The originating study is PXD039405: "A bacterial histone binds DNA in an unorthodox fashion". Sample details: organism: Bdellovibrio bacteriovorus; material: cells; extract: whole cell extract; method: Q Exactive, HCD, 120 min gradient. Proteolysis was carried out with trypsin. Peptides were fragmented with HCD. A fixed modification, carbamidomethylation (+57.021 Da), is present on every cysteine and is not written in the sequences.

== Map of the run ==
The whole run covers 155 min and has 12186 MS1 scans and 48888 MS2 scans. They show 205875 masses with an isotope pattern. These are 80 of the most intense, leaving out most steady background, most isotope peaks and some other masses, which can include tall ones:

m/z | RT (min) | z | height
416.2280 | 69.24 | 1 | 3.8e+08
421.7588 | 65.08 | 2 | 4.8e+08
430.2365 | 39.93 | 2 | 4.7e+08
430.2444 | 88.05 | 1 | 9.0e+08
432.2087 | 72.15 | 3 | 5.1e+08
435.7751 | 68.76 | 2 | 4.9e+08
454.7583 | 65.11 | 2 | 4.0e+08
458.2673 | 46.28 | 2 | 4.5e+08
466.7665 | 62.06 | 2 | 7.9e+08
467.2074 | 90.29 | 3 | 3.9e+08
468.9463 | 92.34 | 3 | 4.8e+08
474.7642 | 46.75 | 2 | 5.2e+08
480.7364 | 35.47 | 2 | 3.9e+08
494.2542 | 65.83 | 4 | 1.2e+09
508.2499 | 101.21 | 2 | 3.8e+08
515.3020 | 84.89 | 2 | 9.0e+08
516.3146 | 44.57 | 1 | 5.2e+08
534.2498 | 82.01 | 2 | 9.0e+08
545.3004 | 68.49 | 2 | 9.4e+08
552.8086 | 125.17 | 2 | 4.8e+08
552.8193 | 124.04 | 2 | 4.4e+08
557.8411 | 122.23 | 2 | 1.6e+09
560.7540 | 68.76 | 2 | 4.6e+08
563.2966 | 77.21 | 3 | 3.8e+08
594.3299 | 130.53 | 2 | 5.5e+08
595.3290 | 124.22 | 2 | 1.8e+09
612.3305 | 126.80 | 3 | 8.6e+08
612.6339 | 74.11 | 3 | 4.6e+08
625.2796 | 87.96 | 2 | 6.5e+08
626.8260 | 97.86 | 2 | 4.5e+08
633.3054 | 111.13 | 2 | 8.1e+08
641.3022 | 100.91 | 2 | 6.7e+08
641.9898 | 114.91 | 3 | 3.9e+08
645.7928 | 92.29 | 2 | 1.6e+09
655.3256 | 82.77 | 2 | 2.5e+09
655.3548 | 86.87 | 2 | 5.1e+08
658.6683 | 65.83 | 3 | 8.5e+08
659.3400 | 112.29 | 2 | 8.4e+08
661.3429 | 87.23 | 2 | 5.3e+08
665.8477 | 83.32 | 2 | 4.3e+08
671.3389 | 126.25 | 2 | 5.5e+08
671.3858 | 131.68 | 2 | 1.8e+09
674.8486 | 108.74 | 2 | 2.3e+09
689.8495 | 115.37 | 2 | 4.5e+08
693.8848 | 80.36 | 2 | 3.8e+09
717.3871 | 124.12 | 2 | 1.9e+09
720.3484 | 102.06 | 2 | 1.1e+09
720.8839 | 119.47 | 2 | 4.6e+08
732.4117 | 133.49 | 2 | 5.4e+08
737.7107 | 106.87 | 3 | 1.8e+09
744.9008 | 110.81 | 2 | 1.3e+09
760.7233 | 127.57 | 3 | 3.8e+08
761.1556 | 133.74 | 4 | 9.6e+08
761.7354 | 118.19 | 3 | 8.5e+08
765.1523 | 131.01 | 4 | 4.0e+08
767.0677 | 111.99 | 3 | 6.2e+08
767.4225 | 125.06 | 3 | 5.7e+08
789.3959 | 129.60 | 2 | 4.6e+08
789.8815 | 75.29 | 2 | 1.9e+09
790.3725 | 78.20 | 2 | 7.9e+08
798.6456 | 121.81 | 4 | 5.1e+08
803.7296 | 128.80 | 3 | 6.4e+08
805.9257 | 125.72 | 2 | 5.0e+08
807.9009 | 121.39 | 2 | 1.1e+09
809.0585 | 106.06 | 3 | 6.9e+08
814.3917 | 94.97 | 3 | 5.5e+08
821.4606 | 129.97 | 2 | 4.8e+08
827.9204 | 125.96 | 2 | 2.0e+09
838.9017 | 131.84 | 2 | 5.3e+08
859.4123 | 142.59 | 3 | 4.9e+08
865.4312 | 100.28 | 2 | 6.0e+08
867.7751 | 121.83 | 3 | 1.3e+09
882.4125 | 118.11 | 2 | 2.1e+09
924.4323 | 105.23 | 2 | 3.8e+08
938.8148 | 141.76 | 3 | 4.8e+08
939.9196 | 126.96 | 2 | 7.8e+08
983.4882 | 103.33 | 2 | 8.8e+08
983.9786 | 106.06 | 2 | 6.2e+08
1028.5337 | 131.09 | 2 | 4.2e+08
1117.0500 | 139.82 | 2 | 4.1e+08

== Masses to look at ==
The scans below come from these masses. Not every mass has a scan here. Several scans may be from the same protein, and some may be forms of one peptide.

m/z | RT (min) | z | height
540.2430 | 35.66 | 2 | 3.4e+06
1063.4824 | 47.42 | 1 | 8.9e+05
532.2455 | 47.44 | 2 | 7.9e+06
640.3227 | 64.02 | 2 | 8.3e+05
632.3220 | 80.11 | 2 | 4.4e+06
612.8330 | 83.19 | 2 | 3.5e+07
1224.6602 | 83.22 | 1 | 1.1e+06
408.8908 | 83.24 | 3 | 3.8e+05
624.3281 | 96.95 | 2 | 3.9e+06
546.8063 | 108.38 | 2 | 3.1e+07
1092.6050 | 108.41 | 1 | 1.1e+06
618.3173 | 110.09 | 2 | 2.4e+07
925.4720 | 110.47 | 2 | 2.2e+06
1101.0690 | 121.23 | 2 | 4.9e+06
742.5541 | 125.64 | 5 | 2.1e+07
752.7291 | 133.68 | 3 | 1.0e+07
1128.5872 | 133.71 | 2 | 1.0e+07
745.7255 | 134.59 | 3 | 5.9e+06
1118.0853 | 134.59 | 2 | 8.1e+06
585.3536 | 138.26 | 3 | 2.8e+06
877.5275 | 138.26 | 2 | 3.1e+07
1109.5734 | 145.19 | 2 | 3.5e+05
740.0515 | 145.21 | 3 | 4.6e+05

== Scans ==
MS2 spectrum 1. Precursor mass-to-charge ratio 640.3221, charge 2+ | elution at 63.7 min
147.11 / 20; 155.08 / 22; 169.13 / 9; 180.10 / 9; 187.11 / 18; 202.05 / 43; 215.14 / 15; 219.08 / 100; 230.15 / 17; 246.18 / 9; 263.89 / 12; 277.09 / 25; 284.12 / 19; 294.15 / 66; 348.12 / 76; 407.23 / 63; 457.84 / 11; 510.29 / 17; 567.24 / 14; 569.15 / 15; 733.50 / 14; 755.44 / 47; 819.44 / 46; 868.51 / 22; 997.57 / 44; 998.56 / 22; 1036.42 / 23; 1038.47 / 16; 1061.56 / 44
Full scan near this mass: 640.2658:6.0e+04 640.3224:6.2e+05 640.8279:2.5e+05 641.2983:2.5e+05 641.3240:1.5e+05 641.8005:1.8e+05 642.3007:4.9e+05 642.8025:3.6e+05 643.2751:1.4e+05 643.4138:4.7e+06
Interpretation: AM(+15.99)EINAQVIM(+15.99)K (0.99)
Interpreted peaks: y1 (147.11); b2-CH4SO (155.08); b2 (219.08); y2-CH4SO (230.15); int. M(+15.99)E (277.09); b3-CH4SO (284.12); y2 (294.15); b3 (348.12); y3 (407.23); y7 (819.44); y9 (1061.56)

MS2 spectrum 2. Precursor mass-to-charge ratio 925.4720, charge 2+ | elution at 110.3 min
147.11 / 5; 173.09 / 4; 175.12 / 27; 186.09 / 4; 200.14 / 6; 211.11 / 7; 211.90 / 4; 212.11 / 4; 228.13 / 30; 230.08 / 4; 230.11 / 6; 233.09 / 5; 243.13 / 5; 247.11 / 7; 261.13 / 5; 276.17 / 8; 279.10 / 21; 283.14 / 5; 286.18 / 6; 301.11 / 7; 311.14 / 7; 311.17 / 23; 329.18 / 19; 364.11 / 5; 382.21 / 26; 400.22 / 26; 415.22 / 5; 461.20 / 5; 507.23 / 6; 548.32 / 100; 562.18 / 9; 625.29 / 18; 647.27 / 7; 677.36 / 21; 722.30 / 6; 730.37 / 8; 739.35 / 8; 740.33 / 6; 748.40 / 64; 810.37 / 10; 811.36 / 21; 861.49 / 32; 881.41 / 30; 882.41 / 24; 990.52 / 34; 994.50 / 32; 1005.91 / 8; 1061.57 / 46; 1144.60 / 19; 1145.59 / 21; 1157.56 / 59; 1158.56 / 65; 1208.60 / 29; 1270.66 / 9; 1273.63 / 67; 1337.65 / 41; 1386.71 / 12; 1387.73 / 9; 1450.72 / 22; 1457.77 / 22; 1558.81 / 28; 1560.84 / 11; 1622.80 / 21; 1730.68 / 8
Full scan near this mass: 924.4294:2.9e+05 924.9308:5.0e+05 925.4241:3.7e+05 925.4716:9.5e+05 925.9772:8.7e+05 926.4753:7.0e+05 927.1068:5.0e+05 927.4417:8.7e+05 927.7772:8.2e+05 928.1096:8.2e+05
Interpretation: VQTAIEM(+15.99)AEIAEPYIR (0.99)
Interpreted peaks: int. TA (173.09); y1 (175.12); a2 (200.14); b2-NH3 (211.11); b2 (228.13); int. QT (230.11); int. IE (243.13); int. TAI (286.18); b3-H2O (311.17); b3 (329.18); b4-H2O (382.21); b4 (400.22); int. TAIE (415.22); int. AIEM(+15.99) (461.20); y4 (548.32); y5 (677.36); y6 (748.40); y7 (861.49); y8 (990.52); y9 (1061.57); y10-CH4SO (1144.60); y10 (1208.60); y11-CH4SO (1273.63); y11 (1337.65); y12 (1450.72); y13-CH4SO (1457.77); y14-CH4SO (1558.81); y14 (1622.80)

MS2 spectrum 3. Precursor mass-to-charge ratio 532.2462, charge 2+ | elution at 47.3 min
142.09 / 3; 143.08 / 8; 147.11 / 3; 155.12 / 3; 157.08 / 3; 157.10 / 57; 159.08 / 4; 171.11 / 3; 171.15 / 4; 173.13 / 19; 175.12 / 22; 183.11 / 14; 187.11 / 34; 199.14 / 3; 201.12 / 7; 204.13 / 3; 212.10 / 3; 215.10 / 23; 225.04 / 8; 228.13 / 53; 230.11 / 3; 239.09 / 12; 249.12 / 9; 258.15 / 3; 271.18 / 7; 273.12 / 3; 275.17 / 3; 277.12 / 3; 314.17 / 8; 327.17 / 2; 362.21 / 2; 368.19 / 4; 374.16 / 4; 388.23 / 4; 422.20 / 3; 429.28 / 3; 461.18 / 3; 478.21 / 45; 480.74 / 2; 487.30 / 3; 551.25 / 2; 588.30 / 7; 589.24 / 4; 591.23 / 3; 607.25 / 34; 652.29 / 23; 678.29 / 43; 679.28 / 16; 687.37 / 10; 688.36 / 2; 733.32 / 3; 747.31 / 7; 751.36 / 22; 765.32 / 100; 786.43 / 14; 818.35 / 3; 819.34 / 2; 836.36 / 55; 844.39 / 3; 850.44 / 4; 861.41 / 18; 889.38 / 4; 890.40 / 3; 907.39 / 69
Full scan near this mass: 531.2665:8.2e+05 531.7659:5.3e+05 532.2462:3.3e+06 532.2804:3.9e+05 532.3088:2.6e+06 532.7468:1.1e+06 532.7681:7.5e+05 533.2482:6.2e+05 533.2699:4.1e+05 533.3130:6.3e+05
Interpretation: GVAASAEGMDR (0.99)
Interpreted peaks: int. AA (143.08); b2 (157.10); int. AS (159.08); int. VA (171.11); y1 (175.12); int. AAS-H2O (212.10); b3 (228.13); int. AAS (230.11); y2-NH3 (273.12); b5-H2O (368.19); y7-H2O++ (374.16); y4-NH3 (461.18); y4 (478.21); y5-H2O (589.24); y5 (607.25); y6 (678.29); y7-H2O (747.31); y7 (765.32); y8-H2O (818.35); y8 (836.36); b10 (889.38); y9 (907.39)
Looks chimeric with: DVVVTEM(+15.99)QK (2+), giving y1 (147.11); b2 (215.10); y2 (275.17); b3 (314.17); y3 (422.20); y4 (551.25); y5 (652.29); y6 (751.36); y7 (850.44)

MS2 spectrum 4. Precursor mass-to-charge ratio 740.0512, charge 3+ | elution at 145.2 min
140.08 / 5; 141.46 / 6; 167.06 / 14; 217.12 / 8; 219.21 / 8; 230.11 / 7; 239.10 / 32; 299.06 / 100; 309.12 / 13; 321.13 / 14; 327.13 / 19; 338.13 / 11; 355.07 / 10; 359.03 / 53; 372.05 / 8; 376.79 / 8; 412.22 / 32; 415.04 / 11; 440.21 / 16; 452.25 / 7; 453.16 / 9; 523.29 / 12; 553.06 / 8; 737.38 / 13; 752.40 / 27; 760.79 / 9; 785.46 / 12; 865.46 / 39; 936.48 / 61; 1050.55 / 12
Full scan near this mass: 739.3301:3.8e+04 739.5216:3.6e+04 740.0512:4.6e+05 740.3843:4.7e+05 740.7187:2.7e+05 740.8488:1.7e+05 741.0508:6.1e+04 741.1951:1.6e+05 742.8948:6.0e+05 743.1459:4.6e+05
Interpretation: (-17.03)-QGTGINTATITQIAQDVAAAYK (0.90)
Interpreted peaks: b4-H2O (309.12); b4 (327.13); a5 (412.22); b5 (440.21); y4 (452.25); y5 (523.29); y7 (737.38); y9 (936.48)

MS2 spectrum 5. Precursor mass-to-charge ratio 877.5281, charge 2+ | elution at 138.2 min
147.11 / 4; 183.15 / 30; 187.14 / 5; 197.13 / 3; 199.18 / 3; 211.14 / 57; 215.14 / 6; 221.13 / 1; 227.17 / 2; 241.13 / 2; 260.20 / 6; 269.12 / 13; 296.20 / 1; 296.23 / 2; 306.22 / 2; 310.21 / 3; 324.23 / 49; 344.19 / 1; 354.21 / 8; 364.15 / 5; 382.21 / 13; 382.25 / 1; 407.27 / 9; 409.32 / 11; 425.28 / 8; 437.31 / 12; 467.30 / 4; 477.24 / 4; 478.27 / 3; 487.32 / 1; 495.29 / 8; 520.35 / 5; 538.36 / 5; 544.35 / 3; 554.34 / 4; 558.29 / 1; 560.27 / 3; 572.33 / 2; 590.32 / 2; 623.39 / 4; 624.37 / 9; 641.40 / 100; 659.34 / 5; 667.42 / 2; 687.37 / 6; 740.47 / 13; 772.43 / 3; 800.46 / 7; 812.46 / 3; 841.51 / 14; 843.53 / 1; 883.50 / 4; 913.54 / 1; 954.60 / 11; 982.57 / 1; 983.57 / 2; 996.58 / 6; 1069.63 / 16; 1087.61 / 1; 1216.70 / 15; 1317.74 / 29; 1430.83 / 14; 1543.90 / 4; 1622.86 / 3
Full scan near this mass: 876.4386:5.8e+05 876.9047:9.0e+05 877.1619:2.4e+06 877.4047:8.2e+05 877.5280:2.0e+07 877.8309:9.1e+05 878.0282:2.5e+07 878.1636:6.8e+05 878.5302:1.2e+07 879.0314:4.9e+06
Interpretation: LPIITFDLTVPGNILK (0.99)
Interpreted peaks: y1 (147.11); a2 (183.15); int. IT-CO (187.14); int. VP (197.13); int. II-CO (199.18); b2 (211.14); int. IT (215.14); int. II (227.17); y2 (260.20); int. PGN (269.12); a3 (296.23); b3-H2O (306.22); b3 (324.23); int. TFD (364.15); int. PGNI (382.21); a4 (409.32); int. PIIT (425.28); b4 (437.31); int. ITFD (477.24); y4 (487.32); int. PGNIL (495.29); b5-H2O (520.35); b5 (538.36); y5 (544.35); y6-NH3 (624.37); y6 (641.40); b6-H2O (667.42); int. PIITFD (687.37); y7 (740.47); b7 (800.46); y8 (841.51); b8 (913.54); y9 (954.60); b9-H2O (996.58); y10 (1069.63); y11 (1216.70); y12 (1317.74); y13 (1430.83); y14 (1543.90)

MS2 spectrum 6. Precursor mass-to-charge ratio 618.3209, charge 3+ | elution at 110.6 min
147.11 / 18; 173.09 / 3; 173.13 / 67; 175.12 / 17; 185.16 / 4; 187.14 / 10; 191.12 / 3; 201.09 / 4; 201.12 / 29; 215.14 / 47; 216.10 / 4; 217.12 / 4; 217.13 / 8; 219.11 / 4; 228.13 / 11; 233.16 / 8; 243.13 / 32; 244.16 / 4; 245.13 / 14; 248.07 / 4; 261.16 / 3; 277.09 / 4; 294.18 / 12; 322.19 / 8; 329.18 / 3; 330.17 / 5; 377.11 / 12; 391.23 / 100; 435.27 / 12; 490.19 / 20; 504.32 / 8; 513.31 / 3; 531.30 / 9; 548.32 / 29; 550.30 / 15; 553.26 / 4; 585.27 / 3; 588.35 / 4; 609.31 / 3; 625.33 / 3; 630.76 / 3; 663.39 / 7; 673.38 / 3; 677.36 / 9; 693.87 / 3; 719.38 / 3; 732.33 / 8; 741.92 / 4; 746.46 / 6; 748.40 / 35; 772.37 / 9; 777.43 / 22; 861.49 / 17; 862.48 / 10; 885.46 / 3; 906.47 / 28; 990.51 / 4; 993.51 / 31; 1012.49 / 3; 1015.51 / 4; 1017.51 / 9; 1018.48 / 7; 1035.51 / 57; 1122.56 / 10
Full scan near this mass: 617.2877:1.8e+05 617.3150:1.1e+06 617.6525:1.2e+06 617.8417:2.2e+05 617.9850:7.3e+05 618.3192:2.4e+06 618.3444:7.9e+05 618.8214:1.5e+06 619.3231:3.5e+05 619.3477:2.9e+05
Interpretation: VQTAIEM(+15.99)AEIAEPYIR isolated at M+3 (0.99)
Interpreted peaks: y1 (175.12); b2 (228.13); b3 (329.18); b5 (513.31); y4-NH3 (531.30); y4 (548.32); b6-NH3 (625.33); y5 (677.36); y6 (748.40); y7 (861.49); y8 (990.51)

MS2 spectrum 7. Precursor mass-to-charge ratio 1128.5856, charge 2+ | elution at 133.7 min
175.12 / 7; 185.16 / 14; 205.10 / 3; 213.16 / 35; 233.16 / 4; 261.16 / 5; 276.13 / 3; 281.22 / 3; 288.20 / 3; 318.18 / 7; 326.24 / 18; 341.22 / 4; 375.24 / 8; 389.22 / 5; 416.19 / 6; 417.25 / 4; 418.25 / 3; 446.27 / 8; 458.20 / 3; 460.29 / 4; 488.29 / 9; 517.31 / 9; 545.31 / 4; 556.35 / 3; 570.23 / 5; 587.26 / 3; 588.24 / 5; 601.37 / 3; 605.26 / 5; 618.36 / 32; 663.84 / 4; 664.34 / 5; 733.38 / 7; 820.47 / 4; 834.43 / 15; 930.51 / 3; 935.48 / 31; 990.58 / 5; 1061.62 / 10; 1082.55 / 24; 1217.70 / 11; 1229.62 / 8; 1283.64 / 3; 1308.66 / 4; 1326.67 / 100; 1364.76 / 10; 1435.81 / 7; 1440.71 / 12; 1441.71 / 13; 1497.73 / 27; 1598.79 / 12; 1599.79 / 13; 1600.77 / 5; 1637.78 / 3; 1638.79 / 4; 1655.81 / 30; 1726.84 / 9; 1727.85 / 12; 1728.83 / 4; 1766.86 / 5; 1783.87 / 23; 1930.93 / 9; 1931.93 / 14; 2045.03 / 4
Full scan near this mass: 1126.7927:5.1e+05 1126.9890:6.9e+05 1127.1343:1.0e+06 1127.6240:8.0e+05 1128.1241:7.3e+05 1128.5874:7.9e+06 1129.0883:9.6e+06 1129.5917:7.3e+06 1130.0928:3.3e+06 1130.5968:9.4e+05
Interpretation: LVIFGAGTGNPFFTTDTAASLR (0.70); alternatively IVIFGAGTGNPFFTTDTAASLR (0.25)
Mass alone cannot separate the I and L versions.
Interpreted peaks (top candidate): y1 (175.12); a2 (185.16); int. FG (205.10); b2 (213.16); int. IF-CO (233.16); int. IF (261.16); int. FGA (276.13); y2 (288.20); int. IFG (318.18); b3 (326.24); y3 (375.24); int. IFGA (389.22); int. GNPF (416.19); int. VIFG (417.25); y4 (446.27); y5 (517.31); b6 (601.37); y6 (618.36); y12++ (663.84); y12++ 13C (664.34); y7 (733.38); y8 (834.43); b10 (930.51); y9 (935.48); y10 (1082.55); y11 (1229.62); y12-H2O (1308.66); y12 (1326.67); y13 (1440.71); y13 13C (1441.71); y14 (1497.73); y15 (1598.79); y15 13C (1599.79); y16-H2O (1637.78); y16-H2O 13C (1638.79); y16 (1655.81); y17 (1726.84); y17 13C (1727.85); y18-NH3 (1766.86); y18 (1783.87); y19 (1930.93); y19 13C (1931.93)

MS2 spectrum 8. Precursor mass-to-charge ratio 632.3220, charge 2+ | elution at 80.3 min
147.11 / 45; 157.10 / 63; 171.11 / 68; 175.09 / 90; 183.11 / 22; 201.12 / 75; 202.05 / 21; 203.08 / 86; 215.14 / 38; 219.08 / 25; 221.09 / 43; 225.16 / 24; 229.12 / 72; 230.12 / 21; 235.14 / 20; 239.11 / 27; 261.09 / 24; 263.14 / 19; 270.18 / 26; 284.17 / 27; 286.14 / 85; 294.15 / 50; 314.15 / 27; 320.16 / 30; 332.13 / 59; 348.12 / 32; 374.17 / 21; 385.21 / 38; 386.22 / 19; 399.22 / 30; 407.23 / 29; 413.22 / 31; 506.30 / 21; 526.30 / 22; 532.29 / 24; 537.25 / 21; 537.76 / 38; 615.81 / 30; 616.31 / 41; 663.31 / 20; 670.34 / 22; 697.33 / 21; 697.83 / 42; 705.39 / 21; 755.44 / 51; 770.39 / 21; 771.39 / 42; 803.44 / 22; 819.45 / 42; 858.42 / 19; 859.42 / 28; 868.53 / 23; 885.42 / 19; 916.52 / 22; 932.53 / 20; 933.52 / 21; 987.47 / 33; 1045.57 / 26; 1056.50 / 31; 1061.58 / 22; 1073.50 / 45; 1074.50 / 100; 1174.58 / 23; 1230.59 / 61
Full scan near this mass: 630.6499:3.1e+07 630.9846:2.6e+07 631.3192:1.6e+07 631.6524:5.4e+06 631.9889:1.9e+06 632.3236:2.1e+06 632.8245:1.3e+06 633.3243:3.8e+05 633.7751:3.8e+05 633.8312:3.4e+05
Compared with scan 1, this peptide measures about 16.00 Da lighter. Shared peaks include that scan's y1, y2, y3, y7 and y9. Moved by the same mass: that scan's b2 to 203.08, b3 to 332.13.
Interpretation: AMEINAQVIM(+15.99)K (0.90)
Interpreted peaks: y1 (147.11); a2 (175.09); b2 (203.08); y2 (294.15); int. NAQ (314.15); b3 (332.13); int. MEI (374.17); y3 (407.23); int. NAQV (413.22); y4 (506.30); y6 (705.39); y7-CH4SO (755.44); y7 (819.45); y8-CH4SO (868.53); y8 (932.53); y8 13C (933.52); y9 (1061.58)

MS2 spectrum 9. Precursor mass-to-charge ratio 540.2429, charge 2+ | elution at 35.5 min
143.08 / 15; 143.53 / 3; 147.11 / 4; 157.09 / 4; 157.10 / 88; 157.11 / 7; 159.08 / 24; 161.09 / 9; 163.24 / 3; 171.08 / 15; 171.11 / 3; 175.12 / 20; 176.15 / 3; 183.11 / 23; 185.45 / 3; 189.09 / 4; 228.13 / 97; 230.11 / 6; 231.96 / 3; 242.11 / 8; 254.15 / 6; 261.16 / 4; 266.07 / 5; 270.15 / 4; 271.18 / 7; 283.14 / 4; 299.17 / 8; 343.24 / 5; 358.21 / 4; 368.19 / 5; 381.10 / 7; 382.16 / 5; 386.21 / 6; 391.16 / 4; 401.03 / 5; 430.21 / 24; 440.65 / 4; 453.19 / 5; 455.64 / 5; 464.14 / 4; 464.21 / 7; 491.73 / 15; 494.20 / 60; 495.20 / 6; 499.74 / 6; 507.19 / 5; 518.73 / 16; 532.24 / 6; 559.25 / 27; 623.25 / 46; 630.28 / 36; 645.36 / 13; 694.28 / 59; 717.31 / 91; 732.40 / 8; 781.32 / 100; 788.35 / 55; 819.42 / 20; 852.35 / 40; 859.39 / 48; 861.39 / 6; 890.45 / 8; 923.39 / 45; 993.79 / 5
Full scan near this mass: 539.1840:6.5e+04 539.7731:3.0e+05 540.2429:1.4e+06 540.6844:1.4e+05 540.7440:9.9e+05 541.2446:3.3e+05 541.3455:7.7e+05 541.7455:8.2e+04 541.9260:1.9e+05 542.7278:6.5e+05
Compared with scan 3, the neutral mass is about 15.99 Da heavier. The peaks in common include that scan's b2, b3 and y1. Shifted by that mass: that scan's y4 to 494.20, y5 to 623.25, y6 to 694.28, y7 to 781.32, y8 to 852.35.
Interpretation: GVAASAEGM(+15.99)DR (0.99)
Interpreted peaks: int. AA (143.08); b2 (157.10); y1-H2O (157.11); int. AS (159.08); int. VA (171.11); y1 (175.12); b3 (228.13); int. AAS (230.11); a4 (271.18); b4 (299.17); b5-H2O (368.19); y7-H2O++ (382.16); b5 (386.21); y7++ (391.16); y4-CH4SO (430.21); y9-H2O++ (453.19); y4 (494.20); y5-CH4SO (559.25); y5 (623.25); y6-CH4SO (630.28); y6 (694.28); y7-CH4SO (717.31); y7 (781.32); y8-CH4SO (788.35); y8 (852.35); y9-CH4SO (859.39); y9 (923.39)

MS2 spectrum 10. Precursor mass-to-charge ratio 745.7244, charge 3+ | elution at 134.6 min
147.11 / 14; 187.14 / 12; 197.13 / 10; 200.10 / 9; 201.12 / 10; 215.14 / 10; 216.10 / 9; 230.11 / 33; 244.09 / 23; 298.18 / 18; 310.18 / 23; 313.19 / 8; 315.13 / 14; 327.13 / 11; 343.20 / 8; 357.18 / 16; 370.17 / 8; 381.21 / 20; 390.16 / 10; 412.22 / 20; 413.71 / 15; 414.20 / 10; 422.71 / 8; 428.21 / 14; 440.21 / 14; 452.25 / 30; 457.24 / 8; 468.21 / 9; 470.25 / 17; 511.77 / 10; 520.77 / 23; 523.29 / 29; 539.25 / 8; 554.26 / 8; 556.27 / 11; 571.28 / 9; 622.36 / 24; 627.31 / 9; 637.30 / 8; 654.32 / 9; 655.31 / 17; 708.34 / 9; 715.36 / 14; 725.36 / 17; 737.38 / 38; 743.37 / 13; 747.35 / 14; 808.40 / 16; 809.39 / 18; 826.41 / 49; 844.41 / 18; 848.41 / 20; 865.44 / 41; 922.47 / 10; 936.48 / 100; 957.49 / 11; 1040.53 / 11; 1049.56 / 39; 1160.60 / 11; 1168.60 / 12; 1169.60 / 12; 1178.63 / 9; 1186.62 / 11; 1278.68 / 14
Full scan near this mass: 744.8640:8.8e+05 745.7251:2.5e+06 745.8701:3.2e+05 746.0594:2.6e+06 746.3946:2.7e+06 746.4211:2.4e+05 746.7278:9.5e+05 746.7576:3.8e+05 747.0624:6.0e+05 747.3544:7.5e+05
Relative to scan 4, this peptide measures about 17.02 Da heavier. Recurring here: that scan's y4, y5, y7 and y9. Shifted by that mass: scan 4's b5 to 457.24.
Interpretation: QGTGINTATITQIAQDVAAAYK (0.99)
Interpreted peaks: y1 (147.11); int. TI-CO (187.14); int. TI-H2O (197.13); int. AQ (200.10); int. TI (215.14); int. NT (216.10); int. TQ (230.11); int. QD (244.09); y2 (310.18); int. QIA (313.19); int. AQD (315.13); b4-NH3 (327.13); int. ITQ (343.20); int. DVAA (357.18); y3 (381.21); int. AQDV (414.20); int. IAQD (428.21); b5-NH3 (440.21); y4 (452.25); b5 (457.24); y5 (523.29); b6 (571.28); y6 (622.36); b7-H2O (654.32); b7-NH3 (655.31); b8-H2O (725.36); y7 (737.38); b8 (743.37); b9-H2O (826.41); b9 (844.41); y8-NH3 (848.41); y8 (865.44); y9 (936.48); b10 (957.49); b11-H2O (1040.53); y10 (1049.56); y11-NH3 (1160.60); b12-H2O (1168.60); b12-H2O 13C (1169.60); b12 (1186.62); y12 (1278.68)

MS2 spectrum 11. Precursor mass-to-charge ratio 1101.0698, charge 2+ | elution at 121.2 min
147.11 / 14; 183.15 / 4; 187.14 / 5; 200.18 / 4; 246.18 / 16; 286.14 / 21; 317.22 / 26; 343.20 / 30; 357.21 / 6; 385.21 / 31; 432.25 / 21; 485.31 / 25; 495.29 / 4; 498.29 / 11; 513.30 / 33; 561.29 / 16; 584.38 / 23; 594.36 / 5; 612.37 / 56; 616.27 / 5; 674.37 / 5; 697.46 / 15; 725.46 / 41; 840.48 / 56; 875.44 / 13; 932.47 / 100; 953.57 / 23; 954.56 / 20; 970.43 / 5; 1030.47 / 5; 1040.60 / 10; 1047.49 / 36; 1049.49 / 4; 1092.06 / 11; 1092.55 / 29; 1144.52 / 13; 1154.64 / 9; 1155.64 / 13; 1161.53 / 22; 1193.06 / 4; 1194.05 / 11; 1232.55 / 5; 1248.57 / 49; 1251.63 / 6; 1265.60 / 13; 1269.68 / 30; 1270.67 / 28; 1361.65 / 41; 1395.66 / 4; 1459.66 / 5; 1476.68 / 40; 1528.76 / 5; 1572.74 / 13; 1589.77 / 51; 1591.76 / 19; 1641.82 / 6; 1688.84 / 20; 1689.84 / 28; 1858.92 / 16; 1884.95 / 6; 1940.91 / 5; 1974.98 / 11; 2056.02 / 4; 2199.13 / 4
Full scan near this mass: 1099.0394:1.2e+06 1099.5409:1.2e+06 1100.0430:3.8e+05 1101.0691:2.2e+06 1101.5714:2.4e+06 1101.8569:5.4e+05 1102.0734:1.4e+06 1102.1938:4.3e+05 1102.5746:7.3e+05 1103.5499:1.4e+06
Interpretation: no reliable match

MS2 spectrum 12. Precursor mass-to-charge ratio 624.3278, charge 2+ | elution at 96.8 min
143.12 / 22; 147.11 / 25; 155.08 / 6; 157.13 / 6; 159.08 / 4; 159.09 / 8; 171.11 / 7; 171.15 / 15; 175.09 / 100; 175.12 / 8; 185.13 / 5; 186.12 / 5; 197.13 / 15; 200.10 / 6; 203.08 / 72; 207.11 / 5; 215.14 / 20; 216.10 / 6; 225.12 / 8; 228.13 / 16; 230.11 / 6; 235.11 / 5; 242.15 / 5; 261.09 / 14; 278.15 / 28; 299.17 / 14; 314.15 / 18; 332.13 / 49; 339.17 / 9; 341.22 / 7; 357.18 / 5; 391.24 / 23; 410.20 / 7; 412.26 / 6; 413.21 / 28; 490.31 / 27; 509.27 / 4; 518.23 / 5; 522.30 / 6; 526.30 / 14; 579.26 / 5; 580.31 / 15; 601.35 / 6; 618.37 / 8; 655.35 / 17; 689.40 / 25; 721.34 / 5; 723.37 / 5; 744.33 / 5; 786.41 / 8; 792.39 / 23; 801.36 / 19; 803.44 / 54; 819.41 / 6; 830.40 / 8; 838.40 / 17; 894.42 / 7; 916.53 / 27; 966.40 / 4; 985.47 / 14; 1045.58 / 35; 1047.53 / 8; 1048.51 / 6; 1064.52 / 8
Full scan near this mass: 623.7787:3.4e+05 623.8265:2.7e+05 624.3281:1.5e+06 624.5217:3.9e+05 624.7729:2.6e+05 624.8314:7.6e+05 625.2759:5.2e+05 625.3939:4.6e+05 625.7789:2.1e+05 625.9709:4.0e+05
Relative to scan 8, this peptide measures about 15.99 Da lighter. Recurring here: scan 8's b2, b3 and y1. Moved by the same mass: scan 8's y2 to 278.15, y3 to 391.24, y4 to 490.31, y6 to 689.40, y7 to 803.44.
Interpretation: AMEINAQVIMK (0.99)
Interpreted peaks: y1 (147.11); a2 (175.09); int. AQ (200.10); b2 (203.08); int. IN (228.13); int. ME (261.09); y2 (278.15); int. INA (299.17); int. NAQ (314.15); b3 (332.13); int. EIN-H2O (339.17); int. QVI (341.22); int. EIN (357.18); y3 (391.24); int. AQVI (412.26); int. NAQV (413.21); y4 (490.31); y5 (618.37); y6 (689.40); y7-NH3 (786.41); y7 (803.44); y8 (916.53); y9 (1045.58)

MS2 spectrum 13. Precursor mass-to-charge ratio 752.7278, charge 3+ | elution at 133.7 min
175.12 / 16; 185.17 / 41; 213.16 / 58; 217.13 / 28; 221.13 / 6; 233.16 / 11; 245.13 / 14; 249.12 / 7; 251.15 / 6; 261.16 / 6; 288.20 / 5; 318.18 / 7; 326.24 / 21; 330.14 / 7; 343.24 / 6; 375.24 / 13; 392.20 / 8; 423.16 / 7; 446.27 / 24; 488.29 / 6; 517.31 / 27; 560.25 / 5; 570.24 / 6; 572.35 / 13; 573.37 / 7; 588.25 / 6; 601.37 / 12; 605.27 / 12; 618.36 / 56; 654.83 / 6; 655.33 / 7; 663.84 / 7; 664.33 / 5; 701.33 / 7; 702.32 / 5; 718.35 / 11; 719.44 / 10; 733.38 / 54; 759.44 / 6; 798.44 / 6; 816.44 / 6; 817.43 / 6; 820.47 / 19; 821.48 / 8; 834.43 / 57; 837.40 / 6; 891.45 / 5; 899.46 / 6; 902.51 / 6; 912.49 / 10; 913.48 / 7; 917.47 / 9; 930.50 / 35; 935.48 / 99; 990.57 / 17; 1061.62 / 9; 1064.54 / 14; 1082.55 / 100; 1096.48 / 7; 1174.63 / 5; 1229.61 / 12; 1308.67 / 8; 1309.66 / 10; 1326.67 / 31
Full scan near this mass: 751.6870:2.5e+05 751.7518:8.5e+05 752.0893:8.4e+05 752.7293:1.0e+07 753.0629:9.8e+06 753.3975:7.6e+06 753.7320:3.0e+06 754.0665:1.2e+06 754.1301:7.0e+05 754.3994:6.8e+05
Interpretation: LVIFGAGTGNPFFTTDTAASLR (0.70); alternatively IVIFGAGTGNPFFTTDTAASLR (0.25)
Mass alone cannot separate the I and L versions.
Interpreted peaks (top candidate): y1 (175.12); a2 (185.17); b2 (213.16); int. PF-CO (217.13); int. FT-CO (221.13); int. IF-CO (233.16); int. PF (245.13); int. FT (249.12); int. IF (261.16); y2 (288.20); int. IFG (318.18); b3 (326.24); int. GTGN (330.14); y3 (375.24); int. PFF (392.20); y4 (446.27); y5 (517.31); b6 (601.37); y6 (618.36); y12-H2O++ (654.83); y12-NH3++ (655.33); y12++ (663.84); y7 (733.38); b8 (759.44); b9-H2O (798.44); y8 (834.43); a10 (902.51); b10-H2O (912.49); b10-NH3 (913.48); y9-H2O (917.47); b10 (930.50); y9 (935.48); y10-H2O (1064.54); y10 (1082.55); b12 (1174.63); y11 (1229.61); y12 (1326.67)

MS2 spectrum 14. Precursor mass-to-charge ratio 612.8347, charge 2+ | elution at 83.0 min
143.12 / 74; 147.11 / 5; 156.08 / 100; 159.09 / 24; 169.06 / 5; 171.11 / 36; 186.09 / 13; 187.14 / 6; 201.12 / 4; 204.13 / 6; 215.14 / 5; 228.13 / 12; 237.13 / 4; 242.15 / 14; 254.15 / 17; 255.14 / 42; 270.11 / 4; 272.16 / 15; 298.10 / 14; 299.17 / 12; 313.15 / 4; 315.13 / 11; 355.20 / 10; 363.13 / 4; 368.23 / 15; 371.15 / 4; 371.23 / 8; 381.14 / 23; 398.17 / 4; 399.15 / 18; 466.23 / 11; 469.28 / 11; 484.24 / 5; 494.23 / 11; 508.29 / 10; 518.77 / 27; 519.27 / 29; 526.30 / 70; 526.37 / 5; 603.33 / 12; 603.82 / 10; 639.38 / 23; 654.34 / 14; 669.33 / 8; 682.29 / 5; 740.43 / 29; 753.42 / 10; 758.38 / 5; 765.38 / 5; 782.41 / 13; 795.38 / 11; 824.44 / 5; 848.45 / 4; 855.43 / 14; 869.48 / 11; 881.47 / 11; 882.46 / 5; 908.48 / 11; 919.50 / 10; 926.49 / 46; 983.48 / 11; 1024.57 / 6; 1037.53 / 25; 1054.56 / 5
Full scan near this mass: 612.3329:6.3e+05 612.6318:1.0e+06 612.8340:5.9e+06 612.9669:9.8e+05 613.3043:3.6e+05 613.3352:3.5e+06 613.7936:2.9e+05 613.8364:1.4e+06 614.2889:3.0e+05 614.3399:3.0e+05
Interpretation: AVQGETIGTLVH (0.99)
Interpreted peaks: a2 (143.12); y1 (156.08); b2 (171.11); int. QG (186.09); int. TI-CO (187.14); int. TI (215.14); int. VQ (228.13); y2-H2O (237.13); int. TIG-H2O (254.15); y2 (255.14); int. TIG (272.16); b3 (299.17); int. QGE (315.13); y3 (368.23); int. GTLV (371.23); y4 (469.28); y5-H2O (508.29); y10-H2O++ (518.77); y10-H2O++ 13C (519.27); y5 (526.30); parent-H2O++ (603.82); y6 (639.38); y7 (740.43); y8 (869.48); y9-H2O (908.48); y9 (926.49); y10-NH3 (1037.53); y10 (1054.56)
Looks chimeric with: AAHWTDLWPSATHSQK (3+), giving y1 (147.11); b6 (682.29); y7 (758.38); b7 (795.38); y8 (855.43)

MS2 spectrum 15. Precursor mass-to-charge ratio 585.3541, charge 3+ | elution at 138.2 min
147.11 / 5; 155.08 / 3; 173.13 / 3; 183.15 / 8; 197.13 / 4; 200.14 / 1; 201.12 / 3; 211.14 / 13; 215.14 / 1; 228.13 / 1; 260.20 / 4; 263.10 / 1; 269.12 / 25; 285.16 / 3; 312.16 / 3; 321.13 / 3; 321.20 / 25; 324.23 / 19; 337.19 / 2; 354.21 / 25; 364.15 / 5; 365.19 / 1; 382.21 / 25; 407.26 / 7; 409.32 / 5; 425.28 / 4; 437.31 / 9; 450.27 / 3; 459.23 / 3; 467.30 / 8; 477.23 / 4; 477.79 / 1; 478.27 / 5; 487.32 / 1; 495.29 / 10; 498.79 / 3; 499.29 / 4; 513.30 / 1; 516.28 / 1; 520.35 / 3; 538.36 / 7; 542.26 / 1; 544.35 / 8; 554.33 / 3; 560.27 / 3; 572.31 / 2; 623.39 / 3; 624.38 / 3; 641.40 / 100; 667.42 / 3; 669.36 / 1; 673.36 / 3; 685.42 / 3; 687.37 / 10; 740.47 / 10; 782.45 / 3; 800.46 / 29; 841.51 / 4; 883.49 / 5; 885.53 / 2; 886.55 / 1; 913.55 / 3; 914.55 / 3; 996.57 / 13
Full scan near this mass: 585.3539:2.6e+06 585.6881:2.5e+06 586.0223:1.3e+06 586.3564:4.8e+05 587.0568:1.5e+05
Same neutral mass as scan 5, at another charge and at about the same time. Recurring here: that scan's b8, y1, y2, y4, y5, y6, y7 and y8.
Interpretation: LPIITFDLTVPGNILK (0.99)
Interpreted peaks: y1 (147.11); int. PG (155.08); int. TV-CO (173.13); a2 (183.15); int. VP (197.13); int. NI-CO (200.14); int. TV (201.12); b2 (211.14); int. IT (215.14); int. NI (228.13); y2 (260.20); int. FD (263.10); int. PGN (269.12); int. GNI (285.16); y6++ (321.20); b3 (324.23); int. TFD (364.15); int. PGNI (382.21); a4 (409.32); b4 (437.31); int. ITFD (477.23); y4 (487.32); int. PGNIL (495.29); b5-H2O (520.35); b5 (538.36); y5 (544.35); y6-NH3 (624.38); y6 (641.40); b6-H2O (667.42); int. PIITFD (687.37); y7 (740.47); b7-H2O (782.45); b7 (800.46); y8 (841.51); b8 (913.55); b8 13C (914.55); b9-H2O (996.57)

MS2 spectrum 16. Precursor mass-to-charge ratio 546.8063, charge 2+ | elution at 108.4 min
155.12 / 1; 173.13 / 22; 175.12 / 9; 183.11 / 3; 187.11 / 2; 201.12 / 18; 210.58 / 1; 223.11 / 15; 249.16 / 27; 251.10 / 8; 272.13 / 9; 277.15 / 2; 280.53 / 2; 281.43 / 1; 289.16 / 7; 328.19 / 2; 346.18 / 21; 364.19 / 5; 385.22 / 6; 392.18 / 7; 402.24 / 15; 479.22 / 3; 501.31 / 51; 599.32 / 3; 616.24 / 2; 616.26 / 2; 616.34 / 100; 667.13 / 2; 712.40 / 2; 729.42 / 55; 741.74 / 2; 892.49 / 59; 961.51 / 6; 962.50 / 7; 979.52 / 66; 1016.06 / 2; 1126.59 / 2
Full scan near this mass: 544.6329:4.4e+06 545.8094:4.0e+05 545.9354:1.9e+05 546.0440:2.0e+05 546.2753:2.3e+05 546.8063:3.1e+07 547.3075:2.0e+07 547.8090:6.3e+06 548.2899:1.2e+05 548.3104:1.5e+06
Interpretation: ISYIDVLNR (0.99)
Interpreted peaks: a2 (173.13); y1 (175.12); b2-H2O (183.11); b2 (201.12); int. SY-CO (223.11); int. YI-CO (249.16); int. SY (251.10); y2-NH3 (272.13); int. YI (277.15); y2 (289.16); int. IDV (328.19); b3-H2O (346.18); b3 (364.19); y3-NH3 (385.22); int. YID (392.18); y3 (402.24); int. SYID (479.22); y4 (501.31); y5-NH3 (599.32); y5 (616.34); y6-NH3 (712.40); y6 (729.42); y7 (892.49); y8-H2O (961.51); y8-NH3 (962.50); y8 (979.52)

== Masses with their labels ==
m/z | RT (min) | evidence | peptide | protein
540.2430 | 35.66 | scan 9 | GVAASAEGM(+15.99)DR | pyrH
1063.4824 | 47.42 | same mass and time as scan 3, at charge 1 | GVAASAEGMDR | pyrH
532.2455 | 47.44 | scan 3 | GVAASAEGMDR | pyrH
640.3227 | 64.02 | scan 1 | AM(+15.99)EINAQVIM(+15.99)K | pyrH
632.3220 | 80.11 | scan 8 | AMEINAQVIM(+15.99)K | pyrH
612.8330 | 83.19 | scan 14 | AVQGETIGTLVH | pyrH
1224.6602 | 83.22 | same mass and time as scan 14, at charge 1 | AVQGETIGTLVH | pyrH
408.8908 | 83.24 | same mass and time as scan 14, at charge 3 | AVQGETIGTLVH | pyrH
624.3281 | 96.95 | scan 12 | AMEINAQVIMK | pyrH
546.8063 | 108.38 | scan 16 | ISYIDVLNR | pyrH
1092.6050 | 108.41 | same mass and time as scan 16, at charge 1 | ISYIDVLNR | pyrH
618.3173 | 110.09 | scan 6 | VQTAIEM(+15.99)AEIAEPYIR isolated at M+3 | pyrH
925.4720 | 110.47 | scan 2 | VQTAIEM(+15.99)AEIAEPYIR | pyrH
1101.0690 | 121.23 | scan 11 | no label | -
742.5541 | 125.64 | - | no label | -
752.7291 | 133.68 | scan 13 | LVIFGAGTGNPFFTTDTAASLR (I or L uncertain) | pyrH
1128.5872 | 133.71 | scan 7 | LVIFGAGTGNPFFTTDTAASLR (I or L uncertain) | pyrH
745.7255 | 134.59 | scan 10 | QGTGINTATITQIAQDVAAAYK | pyrH
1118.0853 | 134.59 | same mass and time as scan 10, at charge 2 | QGTGINTATITQIAQDVAAAYK | pyrH
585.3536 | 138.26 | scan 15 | LPIITFDLTVPGNILK | pyrH
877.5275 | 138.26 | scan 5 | LPIITFDLTVPGNILK | pyrH
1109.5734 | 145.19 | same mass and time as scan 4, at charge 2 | (-17.03)-QGTGINTATITQIAQDVAAAYK | pyrH
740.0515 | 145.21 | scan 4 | (-17.03)-QGTGINTATITQIAQDVAAAYK | pyrH

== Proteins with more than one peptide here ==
- Scans 1, 2, 3, 4, 5, 6, 7, 8, 9, 10, 12, 13, 14, 15 and 16: 8 peptides of Uridylate kinase (pyrH, Q6MGY5). These scans cover residues 22-43, 60-70, 101-116, 128-160, 184-192 and 210-237 of its 237 residues.